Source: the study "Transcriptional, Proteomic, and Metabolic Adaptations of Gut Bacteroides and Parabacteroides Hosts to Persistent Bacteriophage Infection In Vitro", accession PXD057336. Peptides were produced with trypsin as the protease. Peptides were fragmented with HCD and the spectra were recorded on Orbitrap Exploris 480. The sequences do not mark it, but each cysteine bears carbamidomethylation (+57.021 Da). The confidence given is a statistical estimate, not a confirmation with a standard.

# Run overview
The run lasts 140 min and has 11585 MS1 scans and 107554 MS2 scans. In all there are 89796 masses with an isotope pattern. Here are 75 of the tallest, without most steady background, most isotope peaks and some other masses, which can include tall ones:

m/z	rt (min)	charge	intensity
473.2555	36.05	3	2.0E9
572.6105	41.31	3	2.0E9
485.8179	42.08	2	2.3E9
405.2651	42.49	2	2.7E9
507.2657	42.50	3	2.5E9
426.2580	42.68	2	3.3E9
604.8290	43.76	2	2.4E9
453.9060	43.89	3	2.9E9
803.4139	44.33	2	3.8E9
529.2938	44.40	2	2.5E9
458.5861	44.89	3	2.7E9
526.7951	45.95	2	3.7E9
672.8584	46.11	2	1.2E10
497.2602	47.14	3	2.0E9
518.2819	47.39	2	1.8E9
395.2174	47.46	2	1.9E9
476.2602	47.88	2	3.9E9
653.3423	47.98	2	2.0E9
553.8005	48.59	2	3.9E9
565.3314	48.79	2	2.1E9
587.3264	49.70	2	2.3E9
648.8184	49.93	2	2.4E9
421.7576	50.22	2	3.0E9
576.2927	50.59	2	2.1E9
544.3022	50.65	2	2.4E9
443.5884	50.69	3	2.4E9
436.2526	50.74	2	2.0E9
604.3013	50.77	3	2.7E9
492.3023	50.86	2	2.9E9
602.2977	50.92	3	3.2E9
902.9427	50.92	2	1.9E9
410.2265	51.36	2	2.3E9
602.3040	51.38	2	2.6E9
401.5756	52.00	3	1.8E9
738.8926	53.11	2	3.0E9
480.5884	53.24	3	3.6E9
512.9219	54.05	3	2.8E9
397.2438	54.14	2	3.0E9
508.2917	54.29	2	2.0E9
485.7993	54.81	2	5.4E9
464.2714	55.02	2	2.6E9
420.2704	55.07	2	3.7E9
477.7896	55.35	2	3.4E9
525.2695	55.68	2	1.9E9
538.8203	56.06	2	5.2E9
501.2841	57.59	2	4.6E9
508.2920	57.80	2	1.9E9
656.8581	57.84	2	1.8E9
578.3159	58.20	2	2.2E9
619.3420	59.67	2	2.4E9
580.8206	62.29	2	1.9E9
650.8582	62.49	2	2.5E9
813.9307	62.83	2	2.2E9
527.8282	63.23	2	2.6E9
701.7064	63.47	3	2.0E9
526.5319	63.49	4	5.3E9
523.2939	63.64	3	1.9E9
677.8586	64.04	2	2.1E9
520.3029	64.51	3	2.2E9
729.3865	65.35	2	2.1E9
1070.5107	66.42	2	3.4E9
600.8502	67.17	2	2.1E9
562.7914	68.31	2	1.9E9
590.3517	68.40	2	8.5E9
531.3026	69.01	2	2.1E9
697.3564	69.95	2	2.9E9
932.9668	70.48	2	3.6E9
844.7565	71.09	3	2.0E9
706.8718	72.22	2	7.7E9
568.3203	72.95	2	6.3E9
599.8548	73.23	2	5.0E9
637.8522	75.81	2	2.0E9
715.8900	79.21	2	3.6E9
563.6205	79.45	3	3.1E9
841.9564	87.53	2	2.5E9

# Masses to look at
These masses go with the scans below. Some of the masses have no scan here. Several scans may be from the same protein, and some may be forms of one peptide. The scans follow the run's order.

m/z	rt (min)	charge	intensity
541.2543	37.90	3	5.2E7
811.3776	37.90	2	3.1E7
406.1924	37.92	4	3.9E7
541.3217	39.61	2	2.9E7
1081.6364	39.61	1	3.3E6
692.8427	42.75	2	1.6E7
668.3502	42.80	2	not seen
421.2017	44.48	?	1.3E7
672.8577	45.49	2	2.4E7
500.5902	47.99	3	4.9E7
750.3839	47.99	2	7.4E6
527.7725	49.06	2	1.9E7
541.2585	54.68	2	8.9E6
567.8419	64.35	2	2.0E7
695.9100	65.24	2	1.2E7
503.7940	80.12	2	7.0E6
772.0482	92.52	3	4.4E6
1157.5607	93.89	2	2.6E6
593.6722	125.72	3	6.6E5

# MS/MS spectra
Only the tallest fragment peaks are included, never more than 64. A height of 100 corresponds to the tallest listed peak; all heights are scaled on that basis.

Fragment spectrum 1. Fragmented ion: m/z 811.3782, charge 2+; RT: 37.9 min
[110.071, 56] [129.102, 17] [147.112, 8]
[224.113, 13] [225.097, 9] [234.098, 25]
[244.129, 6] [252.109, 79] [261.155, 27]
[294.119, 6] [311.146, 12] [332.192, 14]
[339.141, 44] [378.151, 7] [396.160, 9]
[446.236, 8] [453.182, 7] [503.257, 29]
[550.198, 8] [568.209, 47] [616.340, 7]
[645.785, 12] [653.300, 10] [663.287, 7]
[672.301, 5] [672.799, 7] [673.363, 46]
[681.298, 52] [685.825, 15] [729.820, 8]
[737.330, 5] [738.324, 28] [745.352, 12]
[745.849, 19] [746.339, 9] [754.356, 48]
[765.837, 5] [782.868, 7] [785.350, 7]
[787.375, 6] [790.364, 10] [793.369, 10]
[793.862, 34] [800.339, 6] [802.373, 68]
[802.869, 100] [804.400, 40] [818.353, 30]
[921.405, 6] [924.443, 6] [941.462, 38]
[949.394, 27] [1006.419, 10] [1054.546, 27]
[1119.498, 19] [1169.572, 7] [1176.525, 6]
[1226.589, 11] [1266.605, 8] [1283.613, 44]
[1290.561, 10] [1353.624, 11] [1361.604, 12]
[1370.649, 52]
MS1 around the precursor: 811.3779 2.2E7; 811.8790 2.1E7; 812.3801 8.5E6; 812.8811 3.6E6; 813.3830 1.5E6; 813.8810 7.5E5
Best hit: GGHSGGDIHMGLGNANK
Match confidence: very high
What each peak is:
147.11 y1
261.16 y2
332.19 y3
446.24 y4
503.26 y5
616.34 y6
673.36 y7
804.40 y8
941.46 y9
1054.55 y10
1169.57 y11
1226.59 y12
1283.61 y13
1370.65 y14
685.83 y14 2+
754.36 y15 2+
782.87 y16 2+
252.11 b3
339.14 b4
396.16 b5
453.18 b6
568.21 b7
681.30 b8
818.35 b9
949.39 b10
1006.42 b11
1119.50 b12
1176.53 b13
1290.56 b14
645.79 b14 2+
1361.60 b15
738.32 b16 2+
129.10 y1-H2O
244.13 y2-NH3
787.38 y8-NH3
924.44 y9-NH3
1353.62 y14-NH3
745.35 y15-H2O 2+
745.85 y15-NH3 2+
234.10 b3-H2O
378.15 b5-H2O
550.20 b7-H2O
663.29 b8-H2O
800.34 b9-H2O
672.30 b15-H2O 2+
224.11 a3
311.15 a4
653.30 a8
802.37 p-H2O 2+
802.87 p-NH3 2+
225.10 int. HS
110.07 imm(H)
672.80 b15-H2O 2+ isotope

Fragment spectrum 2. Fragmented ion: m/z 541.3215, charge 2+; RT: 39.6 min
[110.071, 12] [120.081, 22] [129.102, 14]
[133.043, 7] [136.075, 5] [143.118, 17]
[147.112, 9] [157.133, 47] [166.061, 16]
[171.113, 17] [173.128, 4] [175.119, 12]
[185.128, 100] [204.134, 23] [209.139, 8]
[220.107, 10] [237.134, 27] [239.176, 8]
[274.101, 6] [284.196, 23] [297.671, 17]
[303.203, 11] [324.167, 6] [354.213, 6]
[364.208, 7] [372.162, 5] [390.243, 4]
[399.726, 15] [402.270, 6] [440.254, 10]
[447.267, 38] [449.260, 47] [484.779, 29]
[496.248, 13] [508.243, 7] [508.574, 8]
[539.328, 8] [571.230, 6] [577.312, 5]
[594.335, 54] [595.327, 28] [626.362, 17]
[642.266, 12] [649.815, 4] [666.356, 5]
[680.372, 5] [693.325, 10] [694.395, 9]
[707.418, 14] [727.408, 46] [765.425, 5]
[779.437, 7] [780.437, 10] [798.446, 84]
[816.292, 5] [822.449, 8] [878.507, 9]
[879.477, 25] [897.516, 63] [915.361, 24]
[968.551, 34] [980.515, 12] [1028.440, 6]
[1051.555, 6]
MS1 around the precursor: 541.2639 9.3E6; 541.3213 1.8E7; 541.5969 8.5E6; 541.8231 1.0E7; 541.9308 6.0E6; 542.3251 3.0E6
Best hit: IAVATSHVVGK
Match confidence: very high
What each peak is:
147.11 y1
204.13 y2
303.20 y3
402.27 y4
539.33 y5
626.36 y6
727.41 y7
364.21 y7 2+
798.45 y8
399.73 y8 2+
897.52 y9
449.26 y9 2+
968.55 y10
484.78 y10 2+
185.13 b2
284.20 b3
680.37 b7
779.44 b8
878.51 b9
129.10 y1-H2O
780.44 y8-H2O
440.25 y9-H2O 2+
157.13 a2
143.12 int. AV-CO
171.11 int. AV
110.07 imm(H)
Probably co-isolated: VHSSCATGDIFGSKR (3+), giving y1 175.12, b2 237.13, b3 324.17, y3 390.24, y4 447.27, b5 571.23, y5 594.34, b6 642.27, y6 707.42, y7 822.45, b9 915.36, y9 980.52, b10 1028.44, y10 1051.56

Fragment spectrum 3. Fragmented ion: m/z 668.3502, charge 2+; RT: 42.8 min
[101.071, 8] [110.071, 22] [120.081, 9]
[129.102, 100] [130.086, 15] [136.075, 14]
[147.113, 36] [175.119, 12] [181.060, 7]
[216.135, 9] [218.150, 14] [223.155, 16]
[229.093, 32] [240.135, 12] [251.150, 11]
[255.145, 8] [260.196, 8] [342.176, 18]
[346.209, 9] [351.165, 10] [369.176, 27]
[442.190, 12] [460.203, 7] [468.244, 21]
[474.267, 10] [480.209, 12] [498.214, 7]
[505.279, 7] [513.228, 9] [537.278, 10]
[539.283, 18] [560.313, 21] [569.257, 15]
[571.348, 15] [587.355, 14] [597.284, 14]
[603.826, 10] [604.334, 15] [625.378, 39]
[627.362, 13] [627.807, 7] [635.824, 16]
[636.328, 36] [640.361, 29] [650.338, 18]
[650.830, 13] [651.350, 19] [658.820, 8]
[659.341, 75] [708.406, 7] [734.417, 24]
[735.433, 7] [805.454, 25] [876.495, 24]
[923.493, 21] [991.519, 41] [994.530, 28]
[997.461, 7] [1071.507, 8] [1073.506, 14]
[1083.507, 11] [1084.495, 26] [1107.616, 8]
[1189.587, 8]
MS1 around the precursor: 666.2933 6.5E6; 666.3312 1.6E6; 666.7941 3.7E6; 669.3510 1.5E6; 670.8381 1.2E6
Best hit: ESKDAAFLQQAK
Match confidence: very high
What each peak is:
147.11 y1
218.15 y2
346.21 y3
474.27 y4
587.36 y5
734.42 y6
805.45 y7
876.50 y8
991.52 y9
560.31 y10 2+
603.83 y11 2+
460.20 b4
1189.59 b11
129.10 y1-H2O
130.09 y1-NH3
442.19 b4-H2O
513.23 b5-H2O
659.34 p-H2O 2+
101.07 imm(Q)
120.08 imm(F)

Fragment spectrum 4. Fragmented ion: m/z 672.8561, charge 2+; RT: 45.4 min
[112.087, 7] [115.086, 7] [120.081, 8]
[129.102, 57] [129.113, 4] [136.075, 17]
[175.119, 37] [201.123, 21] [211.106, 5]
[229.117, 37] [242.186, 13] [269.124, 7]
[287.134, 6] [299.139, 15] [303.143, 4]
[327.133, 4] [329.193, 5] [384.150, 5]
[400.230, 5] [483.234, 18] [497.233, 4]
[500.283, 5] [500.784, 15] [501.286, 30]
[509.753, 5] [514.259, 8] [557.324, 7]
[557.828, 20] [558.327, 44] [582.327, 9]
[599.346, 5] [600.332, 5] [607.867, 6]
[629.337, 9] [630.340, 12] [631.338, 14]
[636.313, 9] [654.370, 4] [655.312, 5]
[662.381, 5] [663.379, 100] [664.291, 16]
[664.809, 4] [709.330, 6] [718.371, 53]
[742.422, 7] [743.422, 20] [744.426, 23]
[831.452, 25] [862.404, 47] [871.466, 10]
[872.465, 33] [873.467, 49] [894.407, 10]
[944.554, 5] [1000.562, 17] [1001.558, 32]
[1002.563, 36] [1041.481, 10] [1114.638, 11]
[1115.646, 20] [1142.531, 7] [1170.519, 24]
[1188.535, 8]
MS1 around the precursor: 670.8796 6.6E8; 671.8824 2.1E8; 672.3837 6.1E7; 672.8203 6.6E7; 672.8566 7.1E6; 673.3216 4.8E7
Best hit: no confident match
Part of the spectrum fits: YYRPENAFER (2+), giving y1 175.12, b2 327.13, b3 483.23, y5 636.31, b5 709.33, y7 862.40, b7 894.41, b8 1041.48, b9 1170.52

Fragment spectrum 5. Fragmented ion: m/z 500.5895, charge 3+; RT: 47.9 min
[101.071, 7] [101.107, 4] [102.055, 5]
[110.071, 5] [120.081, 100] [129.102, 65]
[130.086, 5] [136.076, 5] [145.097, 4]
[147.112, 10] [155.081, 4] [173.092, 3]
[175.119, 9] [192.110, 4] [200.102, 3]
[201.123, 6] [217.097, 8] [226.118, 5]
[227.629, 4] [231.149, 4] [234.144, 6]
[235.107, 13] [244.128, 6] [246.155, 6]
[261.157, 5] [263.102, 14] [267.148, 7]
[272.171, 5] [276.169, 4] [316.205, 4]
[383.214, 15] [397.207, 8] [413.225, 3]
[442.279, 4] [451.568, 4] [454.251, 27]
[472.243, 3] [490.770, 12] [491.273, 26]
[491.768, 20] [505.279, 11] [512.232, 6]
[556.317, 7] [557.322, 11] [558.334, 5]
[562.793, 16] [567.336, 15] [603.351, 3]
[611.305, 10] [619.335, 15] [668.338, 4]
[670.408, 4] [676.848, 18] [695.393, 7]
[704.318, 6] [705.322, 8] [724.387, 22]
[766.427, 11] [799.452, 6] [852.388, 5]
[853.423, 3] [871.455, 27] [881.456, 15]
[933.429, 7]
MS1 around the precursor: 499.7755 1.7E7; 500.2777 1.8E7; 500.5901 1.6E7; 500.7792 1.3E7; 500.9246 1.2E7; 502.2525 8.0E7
Best hit: FDIDKDAQIAHAR
Match confidence: very high
What each peak is:
175.12 y1
246.16 y2
383.21 y3
192.11 y3 2+
454.25 y4
227.63 y4 2+
567.34 y5
695.39 y6
766.43 y7
881.46 y8
505.28 y9 2+
562.79 y10 2+
619.34 y11 2+
413.23 y11 3+
676.85 y12 2+
451.57 y12 3+
263.10 b2
933.43 b8
668.34 y12-NH3 2+
235.11 a2
200.10 int. AQ
244.13 int. DK
472.24 int. DIDK
101.07 imm(Q)
101.11 imm(K)
110.07 imm(H)
120.08 imm(F)
Probably co-isolated: KFLVDYSK (2+), giving y1 147.11, y2 234.14, b2 276.17, y3 397.21, y4 512.23, b5 603.35, y5 611.31, y6 724.39, y7 871.46

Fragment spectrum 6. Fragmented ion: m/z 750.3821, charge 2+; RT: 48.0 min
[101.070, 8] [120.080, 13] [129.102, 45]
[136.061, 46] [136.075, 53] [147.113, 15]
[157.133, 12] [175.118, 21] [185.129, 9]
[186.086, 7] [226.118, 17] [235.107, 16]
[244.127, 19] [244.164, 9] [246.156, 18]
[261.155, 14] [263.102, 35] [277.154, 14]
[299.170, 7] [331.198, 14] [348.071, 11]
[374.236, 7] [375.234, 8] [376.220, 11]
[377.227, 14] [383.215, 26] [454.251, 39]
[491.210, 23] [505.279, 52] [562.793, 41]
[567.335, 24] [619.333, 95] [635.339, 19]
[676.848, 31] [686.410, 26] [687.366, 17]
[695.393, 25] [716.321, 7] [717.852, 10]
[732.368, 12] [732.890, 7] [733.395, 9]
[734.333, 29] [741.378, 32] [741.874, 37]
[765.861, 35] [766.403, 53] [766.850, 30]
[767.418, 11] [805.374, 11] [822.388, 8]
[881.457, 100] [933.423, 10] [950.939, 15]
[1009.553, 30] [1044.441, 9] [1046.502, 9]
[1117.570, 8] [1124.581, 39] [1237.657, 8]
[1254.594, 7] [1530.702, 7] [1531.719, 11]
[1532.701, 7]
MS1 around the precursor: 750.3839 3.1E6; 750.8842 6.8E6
Same neutral mass as scan 5, at another charge and at about the same time. The peaks in common include scan 5's y4, y5, y6, y8, y9 2+, y10 2+, y11 2+ and y12 2+.
Best hit: FDIDKDAQIAHAR
Match confidence: very high
What each peak is:
175.12 y1
246.16 y2
383.22 y3
454.25 y4
567.34 y5
695.39 y6
881.46 y8
1009.55 y9
505.28 y9 2+
1124.58 y10
562.79 y10 2+
1237.66 y11
619.33 y11 2+
676.85 y12 2+
263.10 b2
491.21 b4
734.33 b6
805.37 b7
933.42 b8
1046.50 b9
1254.59 b11
716.32 b6-H2O
235.11 a2
741.38 p-H2O 2+
741.87 p-NH3 2+
157.13 int. IA-CO
185.13 int. IA
244.13 int. DK
101.07 imm(Q)
120.08 imm(F)

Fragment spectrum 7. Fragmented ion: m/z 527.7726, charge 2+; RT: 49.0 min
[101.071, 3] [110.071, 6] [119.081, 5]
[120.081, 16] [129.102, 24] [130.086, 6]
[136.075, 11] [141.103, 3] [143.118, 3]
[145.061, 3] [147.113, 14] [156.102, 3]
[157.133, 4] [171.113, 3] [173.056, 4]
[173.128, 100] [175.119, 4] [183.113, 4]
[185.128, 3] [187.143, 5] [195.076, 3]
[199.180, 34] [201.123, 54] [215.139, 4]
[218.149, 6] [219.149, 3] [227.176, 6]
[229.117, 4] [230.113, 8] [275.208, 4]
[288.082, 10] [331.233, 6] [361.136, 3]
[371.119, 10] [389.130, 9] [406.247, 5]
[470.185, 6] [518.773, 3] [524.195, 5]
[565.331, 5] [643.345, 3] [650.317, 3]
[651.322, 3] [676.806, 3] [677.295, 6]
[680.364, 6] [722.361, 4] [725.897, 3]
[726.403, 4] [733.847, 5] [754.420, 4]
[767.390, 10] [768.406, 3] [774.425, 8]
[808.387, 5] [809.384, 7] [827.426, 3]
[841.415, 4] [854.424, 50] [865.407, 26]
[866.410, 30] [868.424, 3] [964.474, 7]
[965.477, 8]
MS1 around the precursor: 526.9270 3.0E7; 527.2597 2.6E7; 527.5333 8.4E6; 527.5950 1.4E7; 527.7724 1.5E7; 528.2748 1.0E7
Best hit: SLSSDAYLAK
Match confidence: very high
What each peak is:
147.11 y1
218.15 y2
331.23 y3
565.33 y5
680.36 y6
767.39 y7
854.42 y8
201.12 b2
129.10 y1-H2O
130.09 y1-NH3
183.11 b2-H2O
173.13 a2
518.77 p-H2O 2+
157.13 int. LA-CO
185.13 int. LA
361.14 int. SSDA
136.08 imm(Y)

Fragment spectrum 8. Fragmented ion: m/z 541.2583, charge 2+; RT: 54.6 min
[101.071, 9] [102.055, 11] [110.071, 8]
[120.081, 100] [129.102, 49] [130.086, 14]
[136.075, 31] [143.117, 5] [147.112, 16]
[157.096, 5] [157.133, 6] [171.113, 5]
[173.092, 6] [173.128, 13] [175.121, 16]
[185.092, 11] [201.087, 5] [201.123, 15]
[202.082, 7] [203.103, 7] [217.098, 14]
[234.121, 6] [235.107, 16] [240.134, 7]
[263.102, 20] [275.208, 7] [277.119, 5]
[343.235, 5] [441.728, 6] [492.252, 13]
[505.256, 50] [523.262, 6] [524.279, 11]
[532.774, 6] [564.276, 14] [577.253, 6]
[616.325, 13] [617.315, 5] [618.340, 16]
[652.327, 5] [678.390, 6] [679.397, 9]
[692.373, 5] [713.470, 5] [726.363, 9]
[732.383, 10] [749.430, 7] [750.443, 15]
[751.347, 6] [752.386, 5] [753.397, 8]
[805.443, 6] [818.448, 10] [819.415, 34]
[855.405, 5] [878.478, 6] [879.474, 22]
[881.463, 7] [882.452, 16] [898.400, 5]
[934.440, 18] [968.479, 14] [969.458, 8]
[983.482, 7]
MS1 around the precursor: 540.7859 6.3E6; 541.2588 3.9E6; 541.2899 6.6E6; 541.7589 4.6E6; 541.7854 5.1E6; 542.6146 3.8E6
Best hit: FDSNIGCIR
Match confidence: very high
What each peak is:
175.12 y1
505.26 y4
618.34 y5
732.38 y6
819.42 y7
934.44 y8
263.10 b2
235.11 a2
120.08 imm(F)

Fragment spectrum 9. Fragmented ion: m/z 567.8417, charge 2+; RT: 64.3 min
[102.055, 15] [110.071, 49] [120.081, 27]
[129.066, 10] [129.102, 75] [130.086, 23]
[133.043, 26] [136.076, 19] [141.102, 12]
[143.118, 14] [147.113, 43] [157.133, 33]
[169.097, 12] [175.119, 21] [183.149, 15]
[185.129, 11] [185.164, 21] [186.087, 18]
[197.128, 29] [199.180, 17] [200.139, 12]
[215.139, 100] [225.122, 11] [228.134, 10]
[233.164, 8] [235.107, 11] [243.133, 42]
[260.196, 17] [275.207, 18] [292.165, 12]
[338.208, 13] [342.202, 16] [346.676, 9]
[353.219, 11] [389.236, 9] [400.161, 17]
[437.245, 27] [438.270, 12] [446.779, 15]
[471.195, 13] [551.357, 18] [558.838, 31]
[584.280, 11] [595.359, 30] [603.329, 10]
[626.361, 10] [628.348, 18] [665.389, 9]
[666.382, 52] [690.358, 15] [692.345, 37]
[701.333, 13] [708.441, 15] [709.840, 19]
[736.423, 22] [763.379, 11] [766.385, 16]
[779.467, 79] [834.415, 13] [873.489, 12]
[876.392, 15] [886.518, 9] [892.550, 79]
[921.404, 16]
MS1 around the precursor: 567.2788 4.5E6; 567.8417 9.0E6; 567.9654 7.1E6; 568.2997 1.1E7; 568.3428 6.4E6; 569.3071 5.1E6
Best hit: EIILDLYKK
Match confidence: very high
What each peak is:
147.11 y1
275.21 y2
438.27 y3
551.36 y4
666.38 y5
779.47 y6
892.55 y7
446.78 y7 2+
243.13 b2
129.10 y1-H2O
130.09 y1-NH3
225.12 b2-H2O
338.21 b3-H2O
102.06 a1
215.14 a2
558.84 p-H2O 2+
342.20 int. ILD
136.08 imm(Y)
Probably co-isolated: NKPIAAICAAPM[+15.9949]MLGK (3+), giving b6 595.36, y6 692.35, b7 708.44, y7 763.38

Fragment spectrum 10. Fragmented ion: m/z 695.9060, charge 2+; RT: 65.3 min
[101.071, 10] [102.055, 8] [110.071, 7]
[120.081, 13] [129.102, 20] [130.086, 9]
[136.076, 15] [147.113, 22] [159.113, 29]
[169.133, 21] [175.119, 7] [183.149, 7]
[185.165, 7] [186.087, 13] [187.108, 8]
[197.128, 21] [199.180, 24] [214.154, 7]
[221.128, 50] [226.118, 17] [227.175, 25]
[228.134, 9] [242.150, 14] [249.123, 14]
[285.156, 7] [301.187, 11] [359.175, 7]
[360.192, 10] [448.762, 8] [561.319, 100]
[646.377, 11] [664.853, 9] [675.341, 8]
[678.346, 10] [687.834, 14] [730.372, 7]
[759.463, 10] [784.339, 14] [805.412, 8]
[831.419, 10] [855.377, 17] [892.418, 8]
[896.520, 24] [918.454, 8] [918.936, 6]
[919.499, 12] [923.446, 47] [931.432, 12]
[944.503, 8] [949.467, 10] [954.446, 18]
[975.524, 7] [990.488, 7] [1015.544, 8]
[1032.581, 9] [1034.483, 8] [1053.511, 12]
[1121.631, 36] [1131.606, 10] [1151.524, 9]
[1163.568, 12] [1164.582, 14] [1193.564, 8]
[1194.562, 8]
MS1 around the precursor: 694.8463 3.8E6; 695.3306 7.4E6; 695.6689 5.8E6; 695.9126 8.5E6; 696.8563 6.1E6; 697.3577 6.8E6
Best hit: VGIPQHLSELGIK
Match confidence: very high
What each peak is:
147.11 y1
646.38 y6
759.46 y7
896.52 y8
448.76 y8 2+
1121.63 y10
561.32 y10 2+
1131.61 b11
130.09 y1-NH3
129.10 a2
101.07 imm(Q)
102.06 imm(E)
110.07 imm(H)

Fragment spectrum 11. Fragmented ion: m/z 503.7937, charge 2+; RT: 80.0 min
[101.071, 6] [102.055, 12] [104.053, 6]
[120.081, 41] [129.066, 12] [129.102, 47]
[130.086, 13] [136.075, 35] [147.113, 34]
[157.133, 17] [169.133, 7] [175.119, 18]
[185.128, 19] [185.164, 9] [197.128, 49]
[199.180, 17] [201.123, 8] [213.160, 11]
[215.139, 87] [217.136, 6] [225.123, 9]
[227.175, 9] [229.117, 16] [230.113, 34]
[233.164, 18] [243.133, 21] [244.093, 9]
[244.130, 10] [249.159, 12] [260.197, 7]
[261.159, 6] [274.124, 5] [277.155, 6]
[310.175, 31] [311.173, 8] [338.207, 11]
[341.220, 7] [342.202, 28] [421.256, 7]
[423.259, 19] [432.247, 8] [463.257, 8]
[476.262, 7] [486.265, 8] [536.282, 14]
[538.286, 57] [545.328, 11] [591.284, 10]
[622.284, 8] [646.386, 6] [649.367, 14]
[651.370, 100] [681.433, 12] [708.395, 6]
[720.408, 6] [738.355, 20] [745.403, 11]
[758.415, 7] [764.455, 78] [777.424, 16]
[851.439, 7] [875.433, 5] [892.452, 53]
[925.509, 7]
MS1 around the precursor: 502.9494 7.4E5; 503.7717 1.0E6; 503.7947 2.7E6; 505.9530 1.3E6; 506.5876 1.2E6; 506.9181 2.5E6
Relative to scan 9, the neutral mass is about 128.10 Da lighter. Shared peaks include scan 9's b2 and y1. Moved by the same mass: scan 9's y3 to 310.18 (y2 here), y4 to 423.26 (y3 here), y5 to 538.29 (y4 here), y6 to 651.37 (y5 here), y7 to 764.46 (y6 here).
Best hit: EIILDLYK
Match confidence: very high
What each peak is:
147.11 y1
310.18 y2
423.26 y3
538.29 y4
651.37 y5
764.46 y6
243.13 b2
129.10 y1-H2O
130.09 y1-NH3
225.12 b2-H2O
338.21 b3-H2O
102.06 a1
215.14 a2
199.18 int. II-CO
201.12 int. LD-CO
227.18 int. II
229.12 int. LD
249.16 int. LY-CO
277.16 int. LY
342.20 int. ILD
136.08 imm(Y)

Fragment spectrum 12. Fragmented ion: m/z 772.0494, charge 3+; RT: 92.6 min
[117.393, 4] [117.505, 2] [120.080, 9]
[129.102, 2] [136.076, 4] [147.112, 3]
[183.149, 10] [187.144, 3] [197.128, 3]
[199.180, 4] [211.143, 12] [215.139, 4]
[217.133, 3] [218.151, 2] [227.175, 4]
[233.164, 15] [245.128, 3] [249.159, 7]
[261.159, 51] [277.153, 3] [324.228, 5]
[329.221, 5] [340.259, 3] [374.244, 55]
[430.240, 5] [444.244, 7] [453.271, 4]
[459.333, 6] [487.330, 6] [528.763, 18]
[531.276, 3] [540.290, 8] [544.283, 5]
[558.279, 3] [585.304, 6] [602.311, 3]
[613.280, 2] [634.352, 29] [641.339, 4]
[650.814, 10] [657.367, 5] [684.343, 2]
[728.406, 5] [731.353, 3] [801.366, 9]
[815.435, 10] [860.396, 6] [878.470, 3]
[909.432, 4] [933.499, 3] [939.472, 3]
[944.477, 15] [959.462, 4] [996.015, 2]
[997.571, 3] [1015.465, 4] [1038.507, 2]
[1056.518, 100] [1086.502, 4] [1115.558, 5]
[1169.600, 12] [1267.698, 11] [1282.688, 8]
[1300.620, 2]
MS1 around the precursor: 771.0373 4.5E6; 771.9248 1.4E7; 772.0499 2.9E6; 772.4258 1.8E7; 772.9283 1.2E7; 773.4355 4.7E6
Best hit: ESDLDKLATAAIADVCTPGNPR
Match confidence: high
What each peak is:
540.29 y5
641.34 y6
801.37 y7
1015.47 y9
1086.50 y10
1115.56 b11
558.28 b11 2+
Probably co-isolated: FLLLPVEEASPEAK (2+), giving y1 147.11, y2 218.15, b2 261.16, b3 374.24, y4 444.24, b4 487.33, y5 531.28, y6 602.31, y7 731.35, y8 860.40, y10 1056.52, y11 1169.60, y12 1282.69

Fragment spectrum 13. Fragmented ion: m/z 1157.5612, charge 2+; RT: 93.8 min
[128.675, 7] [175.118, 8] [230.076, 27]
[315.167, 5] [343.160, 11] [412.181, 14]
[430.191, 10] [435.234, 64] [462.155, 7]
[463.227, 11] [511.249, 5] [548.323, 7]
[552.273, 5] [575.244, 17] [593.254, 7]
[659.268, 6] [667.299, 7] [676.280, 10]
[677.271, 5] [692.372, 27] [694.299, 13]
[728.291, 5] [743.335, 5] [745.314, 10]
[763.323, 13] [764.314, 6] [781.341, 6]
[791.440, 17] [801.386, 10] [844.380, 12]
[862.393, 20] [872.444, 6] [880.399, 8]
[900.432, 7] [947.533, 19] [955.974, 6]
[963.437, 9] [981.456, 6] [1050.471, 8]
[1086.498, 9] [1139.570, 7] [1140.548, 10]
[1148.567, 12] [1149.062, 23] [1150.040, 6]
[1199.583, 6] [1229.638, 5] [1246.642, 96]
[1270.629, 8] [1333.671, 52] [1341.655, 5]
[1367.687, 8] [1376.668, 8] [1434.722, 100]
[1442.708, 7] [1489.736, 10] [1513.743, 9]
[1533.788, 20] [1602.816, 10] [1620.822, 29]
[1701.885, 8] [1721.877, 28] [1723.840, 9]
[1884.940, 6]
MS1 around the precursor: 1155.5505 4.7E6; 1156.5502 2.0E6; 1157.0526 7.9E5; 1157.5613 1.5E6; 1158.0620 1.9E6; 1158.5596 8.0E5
Best hit: ESDLDKLATAAIADVCTPGNPR
Match confidence: high
What each peak is:
175.12 y1
900.43 y8
1086.50 y10
1199.58 y11
1270.63 y12
1341.66 y13
1442.71 y14
1513.74 y15
801.39 b7
872.44 b8
955.97 b19-H2O 2+
1148.57 p-H2O 2+
1149.06 p-NH3 2+
Probably co-isolated: NNLSYTSVTSPSDGVVGSIPYR (2+), giving y3 435.23, y6 692.37, y7 791.44, y9 947.53, y12 1246.64, y13 1333.67, y14 1434.72, y15 1533.79, y16 1620.82, y17 1721.88, y18 1884.94

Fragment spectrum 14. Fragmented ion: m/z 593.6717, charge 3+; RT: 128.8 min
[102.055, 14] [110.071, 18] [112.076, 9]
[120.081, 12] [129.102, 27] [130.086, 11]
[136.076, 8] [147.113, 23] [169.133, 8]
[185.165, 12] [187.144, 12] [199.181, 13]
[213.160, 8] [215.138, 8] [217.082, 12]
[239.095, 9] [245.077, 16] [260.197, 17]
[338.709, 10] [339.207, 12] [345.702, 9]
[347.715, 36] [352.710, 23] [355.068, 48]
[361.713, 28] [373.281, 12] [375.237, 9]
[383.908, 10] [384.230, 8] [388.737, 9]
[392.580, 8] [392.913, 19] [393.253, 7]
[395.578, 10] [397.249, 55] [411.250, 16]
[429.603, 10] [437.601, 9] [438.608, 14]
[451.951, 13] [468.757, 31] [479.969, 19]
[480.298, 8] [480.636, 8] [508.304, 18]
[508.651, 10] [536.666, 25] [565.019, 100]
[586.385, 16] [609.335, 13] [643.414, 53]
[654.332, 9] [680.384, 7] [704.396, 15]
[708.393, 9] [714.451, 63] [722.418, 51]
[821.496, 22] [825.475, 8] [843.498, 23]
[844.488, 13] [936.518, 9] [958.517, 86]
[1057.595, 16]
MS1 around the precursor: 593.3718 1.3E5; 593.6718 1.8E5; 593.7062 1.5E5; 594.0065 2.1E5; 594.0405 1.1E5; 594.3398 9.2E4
Best hit: HKLETLVDEAGNVLIK
Match confidence: very high
What each peak is:
147.11 y1
260.20 y2
373.28 y3
187.14 y3 2+
586.39 y5
643.41 y6
714.45 y7
843.50 y8
958.52 y9
1057.60 y10
609.34 b5
722.42 b6
361.71 b6 2+
821.50 b7
411.25 b7 2+
936.52 b8
468.76 b8 2+
654.33 b12 2+
129.10 y1-H2O
130.09 y1-NH3
825.48 y8-H2O
352.71 b6-H2O 2+
185.17 int. LV-CO
213.16 int. LV
215.14 int. TL
217.08 int. DE-CO
245.08 int. DE
102.06 imm(E)
110.07 imm(H)

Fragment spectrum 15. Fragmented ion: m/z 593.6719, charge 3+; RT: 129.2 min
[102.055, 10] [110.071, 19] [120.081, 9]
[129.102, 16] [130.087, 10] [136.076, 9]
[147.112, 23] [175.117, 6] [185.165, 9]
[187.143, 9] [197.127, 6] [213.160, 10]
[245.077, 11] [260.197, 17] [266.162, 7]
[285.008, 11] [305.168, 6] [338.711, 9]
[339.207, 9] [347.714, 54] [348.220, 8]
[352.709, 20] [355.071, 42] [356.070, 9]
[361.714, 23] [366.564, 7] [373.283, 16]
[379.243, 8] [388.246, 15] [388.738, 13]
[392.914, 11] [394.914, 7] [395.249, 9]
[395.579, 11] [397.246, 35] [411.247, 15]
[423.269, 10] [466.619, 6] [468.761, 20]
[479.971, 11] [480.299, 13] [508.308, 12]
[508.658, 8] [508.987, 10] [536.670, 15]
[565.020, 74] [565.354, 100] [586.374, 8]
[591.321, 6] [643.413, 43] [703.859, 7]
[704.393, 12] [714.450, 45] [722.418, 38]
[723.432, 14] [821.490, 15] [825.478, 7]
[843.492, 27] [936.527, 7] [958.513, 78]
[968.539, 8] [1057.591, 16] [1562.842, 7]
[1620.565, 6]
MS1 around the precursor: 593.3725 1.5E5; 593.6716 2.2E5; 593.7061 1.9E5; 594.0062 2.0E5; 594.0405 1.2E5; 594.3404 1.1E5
The same precursor as scan 14 and at about the same time. Recurring here: that scan's y2, y3, y3 2+, y6, y7, y8, y9 and y10.
Best hit: HKLETLVDEAGNVLIK
Match confidence: very high
What each peak is:
147.11 y1
260.20 y2
373.28 y3
187.14 y3 2+
643.41 y6
714.45 y7
843.49 y8
958.51 y9
1057.59 y10
266.16 b2
379.24 b3
305.17 b5 2+
722.42 b6
361.71 b6 2+
821.49 b7
411.25 b7 2+
936.53 b8
468.76 b8 2+
703.86 b13 2+
129.10 y1-H2O
130.09 y1-NH3
825.48 y8-H2O
591.32 b5-H2O
352.71 b6-H2O 2+
185.17 int. LV-CO
213.16 int. LV
245.08 int. DE
102.06 imm(E)
110.07 imm(H)

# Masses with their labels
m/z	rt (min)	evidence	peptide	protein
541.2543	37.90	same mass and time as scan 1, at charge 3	GGHSGGDIHMGLGNANK	Cytosol non-specific dipeptidase (A0A414L7X5)
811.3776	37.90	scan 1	GGHSGGDIHMGLGNANK	Cytosol non-specific dipeptidase (A0A414L7X5)
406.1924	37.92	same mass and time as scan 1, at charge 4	GGHSGGDIHMGLGNANK	Cytosol non-specific dipeptidase (A0A414L7X5)
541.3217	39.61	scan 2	IAVATSHVVGK	ftsW
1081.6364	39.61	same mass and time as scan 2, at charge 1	IAVATSHVVGK	ftsW
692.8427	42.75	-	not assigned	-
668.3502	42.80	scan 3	ESKDAAFLQQAK	Glucuronyl hydrolase (A0A4Q5H7H6)
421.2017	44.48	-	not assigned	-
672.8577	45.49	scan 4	not assigned	-
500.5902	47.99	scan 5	FDIDKDAQIAHAR	ftsW
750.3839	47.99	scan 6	FDIDKDAQIAHAR	ftsW
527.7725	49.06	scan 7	SLSSDAYLAK	Glucuronyl hydrolase (A0A4Q5H7H6)
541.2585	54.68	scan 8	FDSNIGCIR	Glucuronyl hydrolase (A0A4Q5H7H6)
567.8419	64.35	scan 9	EIILDLYKK	Lactaldehyde reductase (A0AAQ0RT70)
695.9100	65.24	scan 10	VGIPQHLSELGIK	Lactaldehyde reductase (A0AAQ0RT70)
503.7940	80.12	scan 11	EIILDLYK	Lactaldehyde reductase (A0AAQ0RT70)
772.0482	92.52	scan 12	ESDLDKLATAAIADVCTPGNPR	Lactaldehyde reductase (A0AAQ0RT70)
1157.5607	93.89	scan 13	ESDLDKLATAAIADVCTPGNPR	Lactaldehyde reductase (A0AAQ0RT70)
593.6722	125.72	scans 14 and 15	HKLETLVDEAGNVLIK	Cytosol non-specific dipeptidase (A0A414L7X5)

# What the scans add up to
- Scans 1, 14 and 15: 2 peptides of Cytosol non-specific dipeptidase (DW712_14580, A0A414L7X5, Bacteroides intestinalis). These scans cover residues 42-57 and 212-228 of its 486 residues.
- Scans 2, 5 and 6: 2 peptides of Probable peptidoglycan glycosyltransferase FtsW (ftsW, A0A6N2X437, Bacteroides intestinalis). These scans cover residues 238-261 of its 425 residues.
- Scans 3, 7 and 8: 3 peptides of Glucuronyl hydrolase (EAJ06_20150, A0A4Q5H7H6, Bacteroides intestinalis). These scans cover residues 184-192, 292-303 and 369-378 of its 429 residues.
- Scans 9, 10, 11, 12 and 13: 4 peptides of Lactaldehyde reductase (DWX27_09000, A0AAQ0RT70, Bacteroides intestinalis). These scans cover residues 335-369 and 374-382 of its 384 residues.